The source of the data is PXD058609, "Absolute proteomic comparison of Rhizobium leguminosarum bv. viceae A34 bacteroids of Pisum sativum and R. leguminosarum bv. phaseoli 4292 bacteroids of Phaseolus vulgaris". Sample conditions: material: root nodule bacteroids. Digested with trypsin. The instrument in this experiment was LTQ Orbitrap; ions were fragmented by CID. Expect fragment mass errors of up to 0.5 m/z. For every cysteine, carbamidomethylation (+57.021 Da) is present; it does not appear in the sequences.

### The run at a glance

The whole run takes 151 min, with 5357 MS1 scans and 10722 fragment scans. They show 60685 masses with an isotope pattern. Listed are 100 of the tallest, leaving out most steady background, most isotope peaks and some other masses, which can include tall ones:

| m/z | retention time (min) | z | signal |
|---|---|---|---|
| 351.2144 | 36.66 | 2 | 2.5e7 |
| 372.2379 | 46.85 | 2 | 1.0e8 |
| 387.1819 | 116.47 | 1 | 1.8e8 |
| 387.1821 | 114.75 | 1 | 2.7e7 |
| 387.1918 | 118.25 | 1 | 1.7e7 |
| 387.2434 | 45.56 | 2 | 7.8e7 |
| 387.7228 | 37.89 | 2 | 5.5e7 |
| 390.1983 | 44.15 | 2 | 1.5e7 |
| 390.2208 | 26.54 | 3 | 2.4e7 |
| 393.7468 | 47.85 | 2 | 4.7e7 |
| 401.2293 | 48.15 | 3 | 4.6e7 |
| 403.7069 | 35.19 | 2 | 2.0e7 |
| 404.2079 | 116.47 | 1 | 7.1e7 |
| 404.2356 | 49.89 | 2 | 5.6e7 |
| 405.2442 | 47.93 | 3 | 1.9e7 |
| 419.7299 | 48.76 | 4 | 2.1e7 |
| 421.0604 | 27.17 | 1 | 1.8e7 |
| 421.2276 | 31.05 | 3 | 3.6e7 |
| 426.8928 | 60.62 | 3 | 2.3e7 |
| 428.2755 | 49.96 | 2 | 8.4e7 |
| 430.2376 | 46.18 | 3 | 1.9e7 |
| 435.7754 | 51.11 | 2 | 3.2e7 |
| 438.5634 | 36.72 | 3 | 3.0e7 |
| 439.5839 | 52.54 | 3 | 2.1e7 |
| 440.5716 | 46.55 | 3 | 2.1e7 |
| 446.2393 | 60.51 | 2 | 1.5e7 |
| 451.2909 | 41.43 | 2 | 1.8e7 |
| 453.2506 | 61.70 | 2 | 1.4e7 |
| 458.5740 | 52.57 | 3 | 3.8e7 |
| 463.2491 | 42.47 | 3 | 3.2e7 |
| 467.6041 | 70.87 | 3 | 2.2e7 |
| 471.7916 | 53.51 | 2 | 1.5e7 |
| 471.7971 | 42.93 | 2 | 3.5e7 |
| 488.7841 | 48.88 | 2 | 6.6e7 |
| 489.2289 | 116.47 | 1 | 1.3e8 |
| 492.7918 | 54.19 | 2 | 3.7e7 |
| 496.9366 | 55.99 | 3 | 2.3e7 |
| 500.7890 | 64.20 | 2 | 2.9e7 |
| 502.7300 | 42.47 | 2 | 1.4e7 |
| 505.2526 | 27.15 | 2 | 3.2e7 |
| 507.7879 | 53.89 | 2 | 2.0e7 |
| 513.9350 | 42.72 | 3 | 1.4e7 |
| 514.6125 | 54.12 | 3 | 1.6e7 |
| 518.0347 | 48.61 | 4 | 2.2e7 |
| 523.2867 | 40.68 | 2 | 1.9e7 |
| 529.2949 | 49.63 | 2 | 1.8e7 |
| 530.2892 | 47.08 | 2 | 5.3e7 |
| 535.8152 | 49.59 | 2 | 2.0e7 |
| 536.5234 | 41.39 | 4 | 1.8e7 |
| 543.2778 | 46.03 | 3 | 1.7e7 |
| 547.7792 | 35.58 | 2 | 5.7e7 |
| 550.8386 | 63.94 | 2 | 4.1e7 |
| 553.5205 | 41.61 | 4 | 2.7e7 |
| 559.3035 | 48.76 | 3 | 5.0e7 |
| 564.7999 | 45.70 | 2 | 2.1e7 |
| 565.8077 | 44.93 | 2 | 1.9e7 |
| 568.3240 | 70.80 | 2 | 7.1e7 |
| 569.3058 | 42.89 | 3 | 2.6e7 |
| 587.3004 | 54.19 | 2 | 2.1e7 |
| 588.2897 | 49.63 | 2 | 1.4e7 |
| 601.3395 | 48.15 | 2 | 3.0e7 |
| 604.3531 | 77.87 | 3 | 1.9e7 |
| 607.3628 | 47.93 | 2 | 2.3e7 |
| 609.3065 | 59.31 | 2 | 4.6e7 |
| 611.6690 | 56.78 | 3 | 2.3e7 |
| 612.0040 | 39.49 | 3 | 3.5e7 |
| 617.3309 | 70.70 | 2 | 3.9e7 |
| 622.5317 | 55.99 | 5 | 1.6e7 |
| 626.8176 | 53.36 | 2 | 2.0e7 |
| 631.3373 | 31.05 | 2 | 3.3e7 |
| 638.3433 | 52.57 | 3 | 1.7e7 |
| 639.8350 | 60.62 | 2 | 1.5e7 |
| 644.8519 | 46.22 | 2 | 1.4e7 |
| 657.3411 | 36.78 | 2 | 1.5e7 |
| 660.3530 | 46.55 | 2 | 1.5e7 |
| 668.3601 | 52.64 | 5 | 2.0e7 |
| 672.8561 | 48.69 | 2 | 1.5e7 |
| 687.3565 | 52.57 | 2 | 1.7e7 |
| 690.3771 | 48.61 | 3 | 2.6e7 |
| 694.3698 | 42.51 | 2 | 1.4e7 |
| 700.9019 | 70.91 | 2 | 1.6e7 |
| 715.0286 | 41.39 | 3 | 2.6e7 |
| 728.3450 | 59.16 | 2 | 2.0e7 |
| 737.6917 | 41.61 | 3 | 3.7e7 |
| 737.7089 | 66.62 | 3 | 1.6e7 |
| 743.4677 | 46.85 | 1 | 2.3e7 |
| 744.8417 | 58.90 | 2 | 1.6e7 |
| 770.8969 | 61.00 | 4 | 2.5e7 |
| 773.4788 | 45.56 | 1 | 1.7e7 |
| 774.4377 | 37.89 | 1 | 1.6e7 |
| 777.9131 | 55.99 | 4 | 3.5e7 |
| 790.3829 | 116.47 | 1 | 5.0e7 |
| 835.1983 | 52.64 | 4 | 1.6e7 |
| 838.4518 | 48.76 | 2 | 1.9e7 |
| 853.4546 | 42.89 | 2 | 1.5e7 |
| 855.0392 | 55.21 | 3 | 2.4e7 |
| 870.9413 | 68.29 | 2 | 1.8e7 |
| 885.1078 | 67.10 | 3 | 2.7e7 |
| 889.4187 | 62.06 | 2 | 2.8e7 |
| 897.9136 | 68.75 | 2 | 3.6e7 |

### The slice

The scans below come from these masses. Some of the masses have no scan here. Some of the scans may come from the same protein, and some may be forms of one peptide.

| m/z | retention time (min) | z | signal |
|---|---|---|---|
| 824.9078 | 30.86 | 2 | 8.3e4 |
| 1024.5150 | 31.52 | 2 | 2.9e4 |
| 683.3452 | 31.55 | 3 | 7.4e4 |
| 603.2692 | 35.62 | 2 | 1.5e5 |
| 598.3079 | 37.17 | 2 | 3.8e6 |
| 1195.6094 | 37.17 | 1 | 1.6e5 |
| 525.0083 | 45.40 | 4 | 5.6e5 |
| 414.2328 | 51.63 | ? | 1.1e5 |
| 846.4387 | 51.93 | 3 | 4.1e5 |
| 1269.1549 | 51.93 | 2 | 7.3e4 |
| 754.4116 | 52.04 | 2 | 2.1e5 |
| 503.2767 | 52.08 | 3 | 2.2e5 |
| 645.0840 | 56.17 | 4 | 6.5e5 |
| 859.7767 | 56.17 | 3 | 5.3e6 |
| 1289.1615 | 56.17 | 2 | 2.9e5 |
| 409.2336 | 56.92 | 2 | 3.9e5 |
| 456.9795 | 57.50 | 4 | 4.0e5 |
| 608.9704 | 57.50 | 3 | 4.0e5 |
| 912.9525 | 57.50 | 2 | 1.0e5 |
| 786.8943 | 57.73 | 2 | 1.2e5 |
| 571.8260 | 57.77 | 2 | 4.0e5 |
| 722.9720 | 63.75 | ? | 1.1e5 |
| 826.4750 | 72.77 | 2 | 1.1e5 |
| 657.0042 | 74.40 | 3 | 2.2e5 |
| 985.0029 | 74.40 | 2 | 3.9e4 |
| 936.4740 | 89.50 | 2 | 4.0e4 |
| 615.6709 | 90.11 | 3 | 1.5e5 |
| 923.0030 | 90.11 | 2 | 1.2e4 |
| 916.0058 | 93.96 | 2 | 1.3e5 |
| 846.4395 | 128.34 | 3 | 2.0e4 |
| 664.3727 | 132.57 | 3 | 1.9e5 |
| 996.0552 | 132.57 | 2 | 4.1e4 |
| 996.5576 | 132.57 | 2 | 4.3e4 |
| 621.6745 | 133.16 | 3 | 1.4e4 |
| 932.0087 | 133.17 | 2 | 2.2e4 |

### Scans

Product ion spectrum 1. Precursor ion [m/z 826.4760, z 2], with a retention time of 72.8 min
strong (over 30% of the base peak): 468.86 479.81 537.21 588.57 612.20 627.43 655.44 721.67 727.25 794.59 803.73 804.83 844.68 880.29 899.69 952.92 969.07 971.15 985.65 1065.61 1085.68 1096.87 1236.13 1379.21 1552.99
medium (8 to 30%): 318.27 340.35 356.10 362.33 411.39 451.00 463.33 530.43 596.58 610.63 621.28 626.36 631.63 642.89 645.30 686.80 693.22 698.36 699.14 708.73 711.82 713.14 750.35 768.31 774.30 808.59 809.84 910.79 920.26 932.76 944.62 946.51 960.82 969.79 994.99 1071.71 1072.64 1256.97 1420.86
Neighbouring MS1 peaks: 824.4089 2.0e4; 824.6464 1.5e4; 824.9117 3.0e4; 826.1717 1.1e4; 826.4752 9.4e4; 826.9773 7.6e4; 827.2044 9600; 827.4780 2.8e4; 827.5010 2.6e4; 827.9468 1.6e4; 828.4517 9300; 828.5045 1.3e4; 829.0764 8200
Putative peptide: unidentified

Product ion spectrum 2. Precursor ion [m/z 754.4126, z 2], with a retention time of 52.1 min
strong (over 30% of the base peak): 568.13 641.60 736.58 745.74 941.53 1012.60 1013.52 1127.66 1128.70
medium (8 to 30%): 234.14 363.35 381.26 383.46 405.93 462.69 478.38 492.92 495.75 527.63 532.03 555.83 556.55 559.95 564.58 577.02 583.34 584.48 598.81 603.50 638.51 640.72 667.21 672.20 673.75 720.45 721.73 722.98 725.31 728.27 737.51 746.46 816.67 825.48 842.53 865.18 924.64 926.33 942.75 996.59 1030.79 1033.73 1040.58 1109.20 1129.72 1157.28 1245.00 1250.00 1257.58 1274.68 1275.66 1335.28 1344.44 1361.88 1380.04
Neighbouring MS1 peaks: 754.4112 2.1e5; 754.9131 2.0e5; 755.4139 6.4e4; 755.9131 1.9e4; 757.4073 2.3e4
Putative peptide: LIREATGTVADFSK [very high]
Fragment assignments:
234.14 y2
381.26 y3
583.34 b5
641.60 y12 2+
745.74 prec-H2O 2+
825.48 b8-NH3
842.53 b8
941.53 b9
996.59 y10
1012.60 b10
1127.66 b11
1257.58 b12-NH3
1274.68 b12
1275.66 b12 isotope

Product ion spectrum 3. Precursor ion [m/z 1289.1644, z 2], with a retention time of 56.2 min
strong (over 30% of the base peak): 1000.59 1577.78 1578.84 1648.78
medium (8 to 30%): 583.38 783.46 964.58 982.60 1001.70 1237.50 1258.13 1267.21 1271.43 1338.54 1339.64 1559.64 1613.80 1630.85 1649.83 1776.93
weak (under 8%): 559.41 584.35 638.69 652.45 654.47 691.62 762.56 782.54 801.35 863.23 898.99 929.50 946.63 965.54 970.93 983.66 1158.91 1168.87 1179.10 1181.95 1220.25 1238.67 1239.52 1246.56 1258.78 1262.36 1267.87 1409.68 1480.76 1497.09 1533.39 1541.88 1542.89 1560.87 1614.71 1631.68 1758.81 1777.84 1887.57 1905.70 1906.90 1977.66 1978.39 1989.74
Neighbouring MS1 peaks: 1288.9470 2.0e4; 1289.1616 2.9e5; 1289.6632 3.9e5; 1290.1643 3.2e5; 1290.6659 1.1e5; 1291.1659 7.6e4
Putative peptide: TLAMLAAEKAPAATGTDTTATGSTTPK [very high]
Fragment assignments:
583.38 b6-H2O
654.47 b7-H2O
762.56 y8
783.46 b8-H2O
801.35 b8
929.50 b9
964.58 y10
965.54 y10 isotope
982.60 b10-H2O
1000.59 b10
1001.70 b10 isotope
1237.50 y13
1338.54 y14
1339.64 y14 isotope
1409.68 y15
1577.78 y17
1578.84 y17 isotope
1613.80 b17
1614.71 b17 isotope
1630.85 y18-H2O
1631.68 y18-H2O isotope
1648.78 y18
1649.83 y18 isotope
1758.81 y19-H2O
1776.93 y19
1777.84 y19 isotope

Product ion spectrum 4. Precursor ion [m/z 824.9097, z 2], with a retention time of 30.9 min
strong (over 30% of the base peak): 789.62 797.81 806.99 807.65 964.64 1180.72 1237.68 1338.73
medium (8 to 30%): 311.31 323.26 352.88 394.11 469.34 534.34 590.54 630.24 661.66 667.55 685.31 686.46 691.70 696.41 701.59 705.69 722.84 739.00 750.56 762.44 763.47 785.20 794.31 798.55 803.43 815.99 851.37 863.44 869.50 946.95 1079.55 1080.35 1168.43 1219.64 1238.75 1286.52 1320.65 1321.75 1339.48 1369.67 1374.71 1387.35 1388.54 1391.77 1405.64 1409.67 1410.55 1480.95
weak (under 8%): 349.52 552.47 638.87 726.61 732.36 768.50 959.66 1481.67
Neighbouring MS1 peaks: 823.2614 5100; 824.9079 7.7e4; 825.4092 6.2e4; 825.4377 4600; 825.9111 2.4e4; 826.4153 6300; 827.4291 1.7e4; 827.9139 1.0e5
Compared with scan 3, the neutral mass is about 928.51 Da lighter. Shared peaks include that scan's y8, y10, y13, y14 and y15. Shifted by that mass: scan 3's b17 to 685.31 (b8 here).
Putative peptide: APAATGTDTTATGSTTPK [very high]
Fragment assignments:
311.31 b4
469.34 b6
552.47 b7-H2O
590.54 y6
667.55 b8-H2O
685.31 b8
691.70 y7
705.69 y15 2+
762.44 y8
763.47 y8 isotope
768.50 b9-H2O
789.62 y17 2+
815.99 prec-H2O 2+
863.44 y9
869.50 b10-H2O
964.64 y10
1079.55 y11
1180.72 y12
1219.64 y13-H2O
1237.68 y13
1238.75 y13 isotope
1320.65 y14-H2O
1321.75 y14-H2O isotope
1338.73 y14
1391.77 y15-H2O
1405.64 b16
1409.67 y15
1410.55 y15 isotope
1480.95 y16

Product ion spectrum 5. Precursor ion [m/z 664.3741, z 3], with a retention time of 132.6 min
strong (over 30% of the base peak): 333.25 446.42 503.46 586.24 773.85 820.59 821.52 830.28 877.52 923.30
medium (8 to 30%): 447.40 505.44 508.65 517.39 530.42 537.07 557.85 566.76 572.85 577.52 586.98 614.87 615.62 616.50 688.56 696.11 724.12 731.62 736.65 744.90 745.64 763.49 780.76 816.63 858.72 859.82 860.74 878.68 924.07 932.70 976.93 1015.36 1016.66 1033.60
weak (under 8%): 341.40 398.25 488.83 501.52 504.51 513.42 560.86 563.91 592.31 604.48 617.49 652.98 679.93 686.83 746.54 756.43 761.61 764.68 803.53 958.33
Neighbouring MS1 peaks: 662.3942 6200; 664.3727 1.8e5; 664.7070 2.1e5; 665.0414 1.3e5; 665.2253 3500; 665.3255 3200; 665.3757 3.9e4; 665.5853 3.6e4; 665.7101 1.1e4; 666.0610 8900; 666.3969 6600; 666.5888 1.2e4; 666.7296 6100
Putative peptide: KDGGFVAAIVGVGGFLGIGEK [very high]
Fragment assignments:
333.25 y3
446.42 y4
447.40 y4 isotope
488.83 y10 2+
503.46 y5
504.51 y5 isotope
505.44 b5
508.65 b11 2+ or y11-H2O 2+
517.39 y11 2+
557.85 b12 2+ or y12-H2O 2+
566.76 y12 2+
577.52 b13-H2O 2+
586.24 b13 2+ or b6-H2O
604.48 b6
688.56 b15 2+
744.90 b16 2+
763.49 y7
764.68 y7 isotope
773.85 b17 2+
803.53 y8-NH3
820.59 y8
821.52 y8 isotope
830.28 b18 2+
858.72 b19 2+
877.52 y9
878.68 y9 isotope
923.30 b20 2+
1033.60 y11

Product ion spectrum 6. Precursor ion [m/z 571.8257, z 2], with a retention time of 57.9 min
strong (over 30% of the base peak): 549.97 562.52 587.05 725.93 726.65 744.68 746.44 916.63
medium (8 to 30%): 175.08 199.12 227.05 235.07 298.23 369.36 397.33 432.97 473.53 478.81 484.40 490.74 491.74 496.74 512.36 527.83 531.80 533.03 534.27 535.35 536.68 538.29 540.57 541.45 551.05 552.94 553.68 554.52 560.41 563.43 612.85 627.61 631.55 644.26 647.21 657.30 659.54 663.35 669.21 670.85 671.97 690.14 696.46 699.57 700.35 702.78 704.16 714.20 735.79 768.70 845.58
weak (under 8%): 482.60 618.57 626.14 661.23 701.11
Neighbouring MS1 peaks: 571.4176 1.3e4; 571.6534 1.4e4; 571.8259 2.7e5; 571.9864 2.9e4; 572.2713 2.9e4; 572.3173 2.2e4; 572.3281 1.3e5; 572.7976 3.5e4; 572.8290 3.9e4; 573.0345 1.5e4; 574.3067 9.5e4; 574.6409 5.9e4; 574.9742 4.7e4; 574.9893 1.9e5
Putative peptide: LIAVDAINDAK [very high]
Fragment assignments:
298.23 b3
369.36 a4
397.33 b4
512.36 b5
560.41 y5
562.52 prec-H2O 2+
631.55 y6
696.46 b7
746.44 y7
845.58 y8
916.63 y9

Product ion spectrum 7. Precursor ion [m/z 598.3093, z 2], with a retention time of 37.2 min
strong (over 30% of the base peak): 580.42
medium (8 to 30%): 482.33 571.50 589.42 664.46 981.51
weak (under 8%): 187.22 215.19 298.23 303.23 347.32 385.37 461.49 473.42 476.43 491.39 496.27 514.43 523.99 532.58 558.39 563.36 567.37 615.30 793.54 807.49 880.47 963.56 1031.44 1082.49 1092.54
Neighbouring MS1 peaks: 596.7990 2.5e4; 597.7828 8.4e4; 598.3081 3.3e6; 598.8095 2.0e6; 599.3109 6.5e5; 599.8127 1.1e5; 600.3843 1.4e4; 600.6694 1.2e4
Putative peptide: LTTSETSESLK [very high]
Fragment assignments:
187.22 a2
215.19 b2
298.23 b3-H2O
347.32 y3
476.43 y4
482.33 y9-H2O 2+
491.39 y9 2+
563.36 y5
589.42 prec-H2O 2+
664.46 y6
793.54 y7
880.47 y8
963.56 y9-H2O
981.51 y9

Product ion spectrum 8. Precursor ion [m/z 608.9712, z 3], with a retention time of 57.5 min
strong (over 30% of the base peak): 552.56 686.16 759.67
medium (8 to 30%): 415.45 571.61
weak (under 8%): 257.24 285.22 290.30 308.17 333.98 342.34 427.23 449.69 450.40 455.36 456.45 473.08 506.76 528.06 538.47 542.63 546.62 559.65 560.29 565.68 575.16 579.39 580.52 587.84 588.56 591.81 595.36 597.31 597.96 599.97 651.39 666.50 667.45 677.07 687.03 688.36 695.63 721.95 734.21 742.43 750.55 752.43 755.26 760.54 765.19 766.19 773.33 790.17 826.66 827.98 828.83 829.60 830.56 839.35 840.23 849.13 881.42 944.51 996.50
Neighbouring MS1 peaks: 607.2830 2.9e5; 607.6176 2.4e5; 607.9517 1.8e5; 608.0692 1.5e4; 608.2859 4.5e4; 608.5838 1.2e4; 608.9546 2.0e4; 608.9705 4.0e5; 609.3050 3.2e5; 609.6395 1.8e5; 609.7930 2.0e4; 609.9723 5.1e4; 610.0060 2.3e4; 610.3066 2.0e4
Putative peptide: LGHFPVTEDYSEFRK [very high]
Fragment assignments:
308.17 b3
415.45 y6 2+
450.40 y3
455.36 b4
456.45 b4 isotope
473.08 y7 2+
552.56 y13 3+ or b5
571.61 b10-H2O 2+ or y14 3+
579.39 y4
587.84 y9 2+
651.39 b6
666.50 y5
667.45 y5 isotope
686.16 y11 2+
759.67 y12 2+
829.60 y6
944.51 y7
996.50 b9

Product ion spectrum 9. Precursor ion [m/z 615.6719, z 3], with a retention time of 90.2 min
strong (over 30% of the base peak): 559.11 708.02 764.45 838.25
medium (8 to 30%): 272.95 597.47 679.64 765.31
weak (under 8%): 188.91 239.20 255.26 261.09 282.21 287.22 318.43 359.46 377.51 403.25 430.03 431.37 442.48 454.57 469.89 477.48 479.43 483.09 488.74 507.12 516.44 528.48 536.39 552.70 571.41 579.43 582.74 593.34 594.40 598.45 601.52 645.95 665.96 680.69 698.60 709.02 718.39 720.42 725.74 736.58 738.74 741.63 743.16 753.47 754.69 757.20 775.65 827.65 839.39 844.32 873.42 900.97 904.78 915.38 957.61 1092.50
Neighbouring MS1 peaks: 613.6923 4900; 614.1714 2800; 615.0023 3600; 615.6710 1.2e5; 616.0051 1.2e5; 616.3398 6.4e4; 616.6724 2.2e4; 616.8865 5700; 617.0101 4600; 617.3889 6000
Putative peptide: VAFIGLGVMGFPMAGHLK [very high]
Fragment assignments:
431.37 b4
479.43 y9 2+
559.11 y16 3+
594.40 y11 2+
601.52 b6
679.64 y13 2+
708.02 y14 2+
753.47 y7
764.45 y15 2+
838.25 y16 2+
957.61 y9

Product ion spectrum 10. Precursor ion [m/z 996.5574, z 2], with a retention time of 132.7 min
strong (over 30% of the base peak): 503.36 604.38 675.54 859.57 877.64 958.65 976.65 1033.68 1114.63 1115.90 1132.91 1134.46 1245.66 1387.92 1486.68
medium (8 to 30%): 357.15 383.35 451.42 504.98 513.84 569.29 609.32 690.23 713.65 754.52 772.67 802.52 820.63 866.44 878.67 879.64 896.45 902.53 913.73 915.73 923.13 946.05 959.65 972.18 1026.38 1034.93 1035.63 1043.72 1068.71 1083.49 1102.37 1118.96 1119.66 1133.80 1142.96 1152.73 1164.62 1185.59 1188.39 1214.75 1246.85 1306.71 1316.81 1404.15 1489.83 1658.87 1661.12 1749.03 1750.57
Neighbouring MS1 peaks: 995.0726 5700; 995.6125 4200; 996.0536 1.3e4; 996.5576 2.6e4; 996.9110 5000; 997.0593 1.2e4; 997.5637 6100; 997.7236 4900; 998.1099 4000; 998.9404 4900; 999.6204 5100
Putative peptide: KDGGFVAAIVGVGGFLGIGEK with an M+1 precursor [very high]
Fragment assignments:
503.36 y5
604.38 b6
675.54 b7
802.52 y8-H2O
820.63 y8
859.57 b9
877.64 y9
878.67 y9 isotope
923.13 b20 2+ or y20-H2O 2+
958.65 b10
976.65 y10
1033.68 y11
1114.63 b12
1132.91 y12
1133.80 y12 isotope
1245.66 y13
1246.85 y13 isotope
1316.81 y14
1387.92 y15

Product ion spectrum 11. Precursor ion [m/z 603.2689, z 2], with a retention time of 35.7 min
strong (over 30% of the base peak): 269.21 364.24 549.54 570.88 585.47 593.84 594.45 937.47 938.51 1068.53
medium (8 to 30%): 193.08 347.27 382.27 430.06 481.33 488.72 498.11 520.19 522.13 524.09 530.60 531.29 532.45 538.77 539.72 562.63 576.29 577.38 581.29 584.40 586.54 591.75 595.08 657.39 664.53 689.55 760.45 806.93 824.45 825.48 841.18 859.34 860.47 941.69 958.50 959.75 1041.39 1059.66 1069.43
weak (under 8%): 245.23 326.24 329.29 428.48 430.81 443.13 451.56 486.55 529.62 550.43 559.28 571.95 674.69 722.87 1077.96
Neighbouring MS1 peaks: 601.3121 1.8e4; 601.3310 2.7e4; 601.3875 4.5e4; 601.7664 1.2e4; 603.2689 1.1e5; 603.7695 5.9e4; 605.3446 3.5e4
Putative peptide: HMLCDSDVTK [very high]
Fragment assignments:
269.21 b2
329.29 y3-H2O
347.27 y3
364.24 b3-H2O
382.27 b3
549.54 y5
550.43 y5 isotope
594.45 prec-H2O 2+
657.39 b5
664.53 y6
824.45 y7
825.48 y7 isotope
859.34 b7
860.47 b7 isotope
937.47 y8
938.51 y8 isotope
958.50 b8
1068.53 y9
1069.43 y9 isotope

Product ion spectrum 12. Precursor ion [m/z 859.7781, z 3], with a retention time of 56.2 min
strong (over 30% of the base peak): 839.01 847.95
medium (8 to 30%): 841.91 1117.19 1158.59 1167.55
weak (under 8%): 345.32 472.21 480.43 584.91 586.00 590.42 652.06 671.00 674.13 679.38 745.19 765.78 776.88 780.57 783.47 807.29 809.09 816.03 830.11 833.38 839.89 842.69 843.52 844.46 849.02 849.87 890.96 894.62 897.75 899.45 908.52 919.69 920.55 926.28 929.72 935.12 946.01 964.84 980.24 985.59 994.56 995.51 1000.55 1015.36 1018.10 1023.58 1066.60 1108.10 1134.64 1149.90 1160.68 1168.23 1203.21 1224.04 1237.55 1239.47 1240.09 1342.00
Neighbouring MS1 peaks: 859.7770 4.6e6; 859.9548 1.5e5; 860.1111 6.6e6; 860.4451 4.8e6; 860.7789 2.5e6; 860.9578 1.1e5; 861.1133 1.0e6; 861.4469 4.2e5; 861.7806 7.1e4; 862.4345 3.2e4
Relative to scan 4, the neutral mass is about 928.51 Da heavier. Shared peaks include that scan's y6 and y13. Moved by the same mass: scan 4's b4 to 1239.47 (b13 here).
Putative peptide: TLAMLAAEKAPAATGTDTTATGSTTPK [high]
Fragment assignments:
584.91 b12 2+
590.42 y6
671.00 b14 2+
783.47 b8-H2O
807.29 b17 2+
908.52 b19 2+
994.56 b21 2+
1000.55 b10
1117.19 b24 2+
1158.59 b25-H2O 2+
1167.55 b25 2+
1237.55 y13
1239.47 b13

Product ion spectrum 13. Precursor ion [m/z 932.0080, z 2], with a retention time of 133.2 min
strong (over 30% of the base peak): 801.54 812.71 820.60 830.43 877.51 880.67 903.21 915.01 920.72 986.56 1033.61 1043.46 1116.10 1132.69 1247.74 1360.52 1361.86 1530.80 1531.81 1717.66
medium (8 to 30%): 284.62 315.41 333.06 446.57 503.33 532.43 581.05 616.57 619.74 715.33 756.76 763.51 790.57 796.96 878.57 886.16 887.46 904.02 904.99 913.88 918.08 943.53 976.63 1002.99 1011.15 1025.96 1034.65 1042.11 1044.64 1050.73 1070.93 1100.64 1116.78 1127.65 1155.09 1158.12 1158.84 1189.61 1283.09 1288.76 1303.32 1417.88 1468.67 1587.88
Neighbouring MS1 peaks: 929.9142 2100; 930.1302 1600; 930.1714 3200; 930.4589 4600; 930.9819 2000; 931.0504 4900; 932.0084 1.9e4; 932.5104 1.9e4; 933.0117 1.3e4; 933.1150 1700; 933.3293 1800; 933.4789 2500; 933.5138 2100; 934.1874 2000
Relative to scan 5, the neutral mass is about 128.10 Da lighter. Shared peaks include that scan's y3, y5, y7, y8, y9 and y11.
Putative peptide: DGGFVAAIVGVGGFLGIGEK [very high]
Fragment assignments:
333.06 y3
503.33 y5
616.57 y6
763.51 y7
820.60 y8
830.43 b9
877.51 y9
878.57 y9 isotope
887.46 b10
976.63 y10
986.56 b11
1033.61 y11
1034.65 y11 isotope
1043.46 b12
1044.64 b12 isotope
1100.64 b13
1132.69 y12
1247.74 b14
1360.52 b15
1417.88 b16
1530.80 b17
1531.81 b17 isotope
1587.88 b18

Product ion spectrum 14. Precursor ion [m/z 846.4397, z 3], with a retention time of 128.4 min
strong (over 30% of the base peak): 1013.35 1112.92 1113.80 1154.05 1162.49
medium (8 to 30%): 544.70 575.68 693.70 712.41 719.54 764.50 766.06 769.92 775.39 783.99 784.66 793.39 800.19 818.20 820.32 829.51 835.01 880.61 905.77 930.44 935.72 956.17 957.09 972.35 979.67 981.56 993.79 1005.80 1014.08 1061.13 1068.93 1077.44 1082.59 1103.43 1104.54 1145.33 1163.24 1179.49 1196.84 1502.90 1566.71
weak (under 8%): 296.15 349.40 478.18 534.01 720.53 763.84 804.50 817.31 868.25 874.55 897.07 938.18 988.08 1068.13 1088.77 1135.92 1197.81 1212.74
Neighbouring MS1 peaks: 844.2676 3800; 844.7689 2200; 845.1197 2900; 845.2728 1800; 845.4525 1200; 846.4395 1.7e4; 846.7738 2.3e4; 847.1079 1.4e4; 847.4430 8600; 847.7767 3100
Compared with scan 7, this peptide measures about 1341.69 Da heavier. Shared peaks include that scan's y7, y8 and y9. Shifted by that mass, divided by the ion's charge: scan 7's y9 2+ to 1162.49 (y22 2+ here).
Putative peptide: ITVAQNTQDGSVKLTTSETSESLK [very high]
Fragment assignments:
296.15 b3-H2O
719.54 b14-H2O 2+
783.99 y15 2+
793.39 y7
829.51 b16 2+
880.61 y8
905.77 y17 2+
956.17 y18 2+
981.56 y9
988.08 b19 2+
1013.35 y19 2+
1068.13 y20-H2O 2+
1077.44 y20 2+
1082.59 y10
1112.92 y21 2+
1162.49 y22 2+
1212.74 y23 2+
1566.71 y15

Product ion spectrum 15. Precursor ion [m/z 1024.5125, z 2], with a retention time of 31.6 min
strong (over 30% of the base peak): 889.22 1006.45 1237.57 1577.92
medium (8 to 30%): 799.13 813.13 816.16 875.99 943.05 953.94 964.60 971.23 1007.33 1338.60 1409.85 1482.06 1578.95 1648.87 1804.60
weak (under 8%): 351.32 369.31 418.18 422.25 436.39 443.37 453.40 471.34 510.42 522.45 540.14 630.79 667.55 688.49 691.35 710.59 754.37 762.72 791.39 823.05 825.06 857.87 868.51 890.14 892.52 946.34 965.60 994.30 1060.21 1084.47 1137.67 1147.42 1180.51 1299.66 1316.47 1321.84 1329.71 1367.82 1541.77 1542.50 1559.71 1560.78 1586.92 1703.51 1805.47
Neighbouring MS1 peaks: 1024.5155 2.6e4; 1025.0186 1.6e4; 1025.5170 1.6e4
Compared with scan 4, the neutral mass is about 399.21 Da heavier. The peaks in common include scan 4's y7, y10, y12, y13, y14 and y15. Moved by the same mass: scan 4's b4 to 710.59 (b8 here), b6 to 868.51 (b10 here), b8 to 1084.47 (b12 here).
Putative peptide: AAEKAPAATGTDTTATGSTTPK [very high]
Fragment assignments:
443.37 a5
453.40 b5-H2O
471.34 b5
691.35 y7
710.59 b8
816.16 y18-H2O 2+
825.06 y18 2+
868.51 b10
889.22 y19 2+
953.94 y20 2+
964.60 y10
965.60 y10 isotope
1084.47 b12
1180.51 y12
1237.57 y13
1329.71 a15
1338.60 y14
1409.85 y15
1559.71 y17-H2O
1560.78 y17-NH3
1577.92 y17
1578.95 y17 isotope
1648.87 y18

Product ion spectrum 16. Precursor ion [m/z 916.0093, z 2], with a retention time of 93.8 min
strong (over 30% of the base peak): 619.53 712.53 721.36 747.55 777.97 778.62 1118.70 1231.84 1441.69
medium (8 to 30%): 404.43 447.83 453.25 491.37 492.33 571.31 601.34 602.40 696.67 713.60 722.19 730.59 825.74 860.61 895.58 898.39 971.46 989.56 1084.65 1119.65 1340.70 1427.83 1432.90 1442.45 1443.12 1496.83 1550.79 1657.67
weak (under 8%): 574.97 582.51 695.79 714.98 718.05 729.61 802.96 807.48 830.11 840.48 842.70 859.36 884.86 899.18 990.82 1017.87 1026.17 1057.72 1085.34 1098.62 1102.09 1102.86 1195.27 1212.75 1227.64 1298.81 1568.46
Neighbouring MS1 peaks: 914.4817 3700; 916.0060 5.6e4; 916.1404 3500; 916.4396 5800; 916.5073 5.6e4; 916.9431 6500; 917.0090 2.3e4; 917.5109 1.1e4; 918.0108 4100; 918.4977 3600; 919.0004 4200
Putative peptide: YLLPILEEIQQSSAAR [very high]
Fragment assignments:
404.43 y4
491.37 y5
492.33 y5 isotope
582.51 b5-H2O
601.34 y6-H2O
619.53 y6
712.53 y13-H2O 2+
721.36 y13 2+
729.61 y7-H2O
730.59 y7-NH3
747.55 y7
777.97 y14 2+
860.61 y8
971.46 b8 or y9-H2O
989.56 y9
1084.65 b9
1118.70 y10
1119.65 y10 isotope
1212.75 b10
1231.84 y11
1340.70 b11
1427.83 b12
1441.69 y13
1496.83 b13-H2O

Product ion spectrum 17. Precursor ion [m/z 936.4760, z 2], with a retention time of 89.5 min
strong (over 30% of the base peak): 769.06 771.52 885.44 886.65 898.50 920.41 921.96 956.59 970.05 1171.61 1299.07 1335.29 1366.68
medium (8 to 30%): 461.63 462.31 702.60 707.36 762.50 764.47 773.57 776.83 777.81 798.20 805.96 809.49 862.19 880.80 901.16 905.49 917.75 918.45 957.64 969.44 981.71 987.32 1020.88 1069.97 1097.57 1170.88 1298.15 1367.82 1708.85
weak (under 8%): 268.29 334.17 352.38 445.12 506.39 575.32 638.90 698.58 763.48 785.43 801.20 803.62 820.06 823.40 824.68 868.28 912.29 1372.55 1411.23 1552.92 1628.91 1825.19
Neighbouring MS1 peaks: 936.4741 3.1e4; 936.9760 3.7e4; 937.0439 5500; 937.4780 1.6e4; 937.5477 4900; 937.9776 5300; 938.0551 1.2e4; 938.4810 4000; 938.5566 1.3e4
Putative peptide: TAFWPVTIAYFNENAK [very high]
Fragment assignments:
461.63 y4
506.39 b4
702.60 b6
776.83 y13 2+
785.43 b7-H2O
803.62 b7
885.44 y7
898.50 b8-H2O
956.59 y8
957.64 y8 isotope
1170.88 y10
1366.68 y12
1367.82 y12 isotope
1552.92 y13
1708.85 b15-NH3

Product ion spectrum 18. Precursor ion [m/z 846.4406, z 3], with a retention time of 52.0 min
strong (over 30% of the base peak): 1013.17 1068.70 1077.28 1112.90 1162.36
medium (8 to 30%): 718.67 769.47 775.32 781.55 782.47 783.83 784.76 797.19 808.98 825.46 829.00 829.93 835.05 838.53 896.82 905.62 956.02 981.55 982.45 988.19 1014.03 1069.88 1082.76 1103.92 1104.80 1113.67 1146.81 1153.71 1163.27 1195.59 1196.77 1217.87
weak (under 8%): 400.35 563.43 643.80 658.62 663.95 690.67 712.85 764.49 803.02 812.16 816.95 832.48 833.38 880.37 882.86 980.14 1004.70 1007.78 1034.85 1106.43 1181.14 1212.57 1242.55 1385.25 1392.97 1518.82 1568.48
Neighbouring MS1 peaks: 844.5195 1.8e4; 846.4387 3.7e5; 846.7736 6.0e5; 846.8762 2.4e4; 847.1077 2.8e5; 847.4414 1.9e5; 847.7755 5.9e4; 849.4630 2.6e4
The same precursor as scan 14, but 76 min earlier. Recurring here: that scan's y15 2+, y17 2+, y18 2+, y19 2+, y20 2+, y21 2+, y22 2+ and y23 2+.
Putative peptide: ITVAQNTQDGSVKLTTSETSESLK [very high]
Fragment assignments:
563.43 y5
718.67 y20 3+
783.83 y15 2+
808.98 y23 3+
832.48 y16-H2O 2+
838.53 b8-H2O
880.37 y8
905.62 y17 2+
956.02 y18 2+
981.55 y9
988.19 b19 2+
1013.17 y19 2+
1077.28 y20 2+
1082.76 y10
1112.90 y21 2+
1162.36 y22 2+
1195.59 y11
1212.57 y23 2+

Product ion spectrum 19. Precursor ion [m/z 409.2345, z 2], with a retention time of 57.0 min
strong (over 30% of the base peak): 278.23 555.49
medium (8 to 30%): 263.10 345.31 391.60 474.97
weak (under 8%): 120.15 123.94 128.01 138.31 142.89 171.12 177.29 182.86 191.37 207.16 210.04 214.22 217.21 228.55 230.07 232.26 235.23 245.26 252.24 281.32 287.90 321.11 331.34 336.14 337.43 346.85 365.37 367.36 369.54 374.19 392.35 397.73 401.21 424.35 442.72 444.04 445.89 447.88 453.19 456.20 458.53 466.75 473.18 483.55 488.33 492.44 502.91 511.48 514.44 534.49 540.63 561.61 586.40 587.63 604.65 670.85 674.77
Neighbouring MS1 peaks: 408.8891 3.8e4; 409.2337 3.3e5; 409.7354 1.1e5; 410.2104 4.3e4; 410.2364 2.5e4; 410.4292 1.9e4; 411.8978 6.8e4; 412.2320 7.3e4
Putative peptide: FDPIIGR [moderate]
Fragment assignments:
235.23 a2
245.26 b2-H2O
263.10 b2
278.23 y5 2+
345.31 y3
473.18 b4
555.49 y5
586.40 b5

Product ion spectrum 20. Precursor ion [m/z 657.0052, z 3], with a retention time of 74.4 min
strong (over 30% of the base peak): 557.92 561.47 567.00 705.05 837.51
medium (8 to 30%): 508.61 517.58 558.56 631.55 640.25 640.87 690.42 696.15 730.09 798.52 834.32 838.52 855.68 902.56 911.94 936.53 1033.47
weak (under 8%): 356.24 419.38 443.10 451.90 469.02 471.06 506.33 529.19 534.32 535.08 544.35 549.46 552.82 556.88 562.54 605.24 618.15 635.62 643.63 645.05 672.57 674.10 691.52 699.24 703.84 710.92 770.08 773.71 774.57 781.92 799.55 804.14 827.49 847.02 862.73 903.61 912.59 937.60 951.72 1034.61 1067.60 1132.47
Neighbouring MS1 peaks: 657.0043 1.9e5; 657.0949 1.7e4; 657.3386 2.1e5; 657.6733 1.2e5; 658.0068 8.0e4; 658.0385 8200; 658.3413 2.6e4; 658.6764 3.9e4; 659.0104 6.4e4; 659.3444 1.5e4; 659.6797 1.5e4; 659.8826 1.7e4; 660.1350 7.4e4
Putative peptide: MLNKGTEGAMVFEPGFLK [very high]
Fragment assignments:
451.90 b9 2+
517.58 b10 2+
534.32 y9 2+
557.92 b11-H2O 2+
561.47 y5
562.54 y5 isotope
567.00 b11 2+
631.55 b12-H2O 2+
640.25 b12 2+
690.42 y6
691.52 y6 isotope
696.15 b13-H2O 2+
705.05 b13 2+
774.57 b7
781.92 b15 2+
837.51 y7
838.52 y7 isotope
855.68 b16 2+
902.56 b9
903.61 b9 isotope
911.94 b17 2+
936.53 y8
937.60 y8 isotope
1033.47 b10
1034.61 b10 isotope
1067.60 y9

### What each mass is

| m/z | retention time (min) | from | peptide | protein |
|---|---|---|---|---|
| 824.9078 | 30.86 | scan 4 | APAATGTDTTATGSTTPK | Photosystem reaction center subunit H (A0A154IEI6) |
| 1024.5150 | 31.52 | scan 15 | AAEKAPAATGTDTTATGSTTPK | Photosystem reaction center subunit H (A0A154IEI6) |
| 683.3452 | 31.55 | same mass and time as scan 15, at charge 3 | AAEKAPAATGTDTTATGSTTPK | Photosystem reaction center subunit H (A0A154IEI6) |
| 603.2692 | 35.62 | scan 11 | HMLCDSDVTK | Pimeloyl-ACP methyl ester carboxylesterase (A0A7X0A096) |
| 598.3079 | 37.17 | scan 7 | LTTSETSESLK | Photosystem reaction center subunit H (A0A154IEI6) |
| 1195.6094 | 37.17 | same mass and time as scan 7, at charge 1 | LTTSETSESLK | Photosystem reaction center subunit H (A0A154IEI6) |
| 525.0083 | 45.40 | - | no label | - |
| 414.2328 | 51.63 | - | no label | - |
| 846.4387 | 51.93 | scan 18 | ITVAQNTQDGSVKLTTSETSESLK | Photosystem reaction center subunit H (A0A154IEI6) |
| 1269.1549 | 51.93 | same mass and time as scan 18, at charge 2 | ITVAQNTQDGSVKLTTSETSESLK | Photosystem reaction center subunit H (A0A154IEI6) |
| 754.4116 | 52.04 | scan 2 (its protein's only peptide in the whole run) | LIREATGTVADFSK | glyS (rests on one peptide) |
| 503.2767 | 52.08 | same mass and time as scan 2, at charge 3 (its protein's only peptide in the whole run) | LIREATGTVADFSK | glyS (rests on one peptide) |
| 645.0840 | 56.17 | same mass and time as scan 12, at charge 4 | TLAMLAAEKAPAATGTDTTATGSTTPK | Photosystem reaction center subunit H (A0A154IEI6) |
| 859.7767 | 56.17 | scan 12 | TLAMLAAEKAPAATGTDTTATGSTTPK | Photosystem reaction center subunit H (A0A154IEI6) |
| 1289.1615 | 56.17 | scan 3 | TLAMLAAEKAPAATGTDTTATGSTTPK | Photosystem reaction center subunit H (A0A154IEI6) |
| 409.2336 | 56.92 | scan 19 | FDPIIGR (uncertain) | Pimeloyl-ACP methyl ester carboxylesterase (A0A7X0A096), if the peptide is right |
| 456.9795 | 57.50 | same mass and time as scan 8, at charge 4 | LGHFPVTEDYSEFRK | Pimeloyl-ACP methyl ester carboxylesterase (A0A7X0A096) |
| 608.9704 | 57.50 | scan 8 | LGHFPVTEDYSEFRK | Pimeloyl-ACP methyl ester carboxylesterase (A0A7X0A096) |
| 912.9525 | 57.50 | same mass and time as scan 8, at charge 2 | LGHFPVTEDYSEFRK | Pimeloyl-ACP methyl ester carboxylesterase (A0A7X0A096) |
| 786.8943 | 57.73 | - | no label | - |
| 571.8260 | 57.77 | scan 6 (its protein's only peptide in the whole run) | LIAVDAINDAK | Pyridine nucleotide-disulfide oxidoreductase (A0A179BCP0) (rests on one peptide) |
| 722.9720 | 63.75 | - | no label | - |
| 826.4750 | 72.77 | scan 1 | no label | - |
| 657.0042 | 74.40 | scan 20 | MLNKGTEGAMVFEPGFLK | Pseudoazurin (A0A7W9ZZP2) |
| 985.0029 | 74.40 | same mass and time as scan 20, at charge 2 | MLNKGTEGAMVFEPGFLK | Pseudoazurin (A0A7W9ZZP2) |
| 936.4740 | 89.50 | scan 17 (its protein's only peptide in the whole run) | TAFWPVTIAYFNENAK | ATP-binding protein (A0A2K9Z1S9) (rests on one peptide) |
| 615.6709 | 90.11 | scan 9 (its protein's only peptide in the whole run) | VAFIGLGVMGFPMAGHLK | Oxidoreductase (A0A154IIA6) (rests on one peptide) |
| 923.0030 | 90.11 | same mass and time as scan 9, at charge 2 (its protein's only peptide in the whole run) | VAFIGLGVMGFPMAGHLK | Oxidoreductase (A0A154IIA6) (rests on one peptide) |
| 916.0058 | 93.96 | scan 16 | YLLPILEEIQQSSAAR | Pimeloyl-ACP methyl ester carboxylesterase (A0A7X0A096) |
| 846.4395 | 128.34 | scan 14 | ITVAQNTQDGSVKLTTSETSESLK | Photosystem reaction center subunit H (A0A154IEI6) |
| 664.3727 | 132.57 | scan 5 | KDGGFVAAIVGVGGFLGIGEK | Photosystem reaction center subunit H (A0A154IEI6) |
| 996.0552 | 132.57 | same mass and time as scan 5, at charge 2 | KDGGFVAAIVGVGGFLGIGEK | Photosystem reaction center subunit H (A0A154IEI6) |
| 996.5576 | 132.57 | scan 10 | KDGGFVAAIVGVGGFLGIGEK with an M+1 precursor | Photosystem reaction center subunit H (A0A154IEI6) |
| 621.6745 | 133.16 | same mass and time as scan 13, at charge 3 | DGGFVAAIVGVGGFLGIGEK | Photosystem reaction center subunit H (A0A154IEI6) |
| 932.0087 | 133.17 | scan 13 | DGGFVAAIVGVGGFLGIGEK | Photosystem reaction center subunit H (A0A154IEI6) |

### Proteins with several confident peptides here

- Scans 3, 4, 5, 7, 10, 12, 13, 14, 15 and 18: 7 peptides of Photosystem reaction center subunit H (A4A59_25200, A0A154IEI6). These scans cover residues 116-136, 145-168 and 175-201 of its 201 residues.
- Scans 8, 11 and 16: 3 peptides of Pimeloyl-ACP methyl ester carboxylesterase (GGE66_006754, A0A7X0A096). These scans cover residues 49-58 and 264-294 of its 298 residues. Scan 19 may belong here too.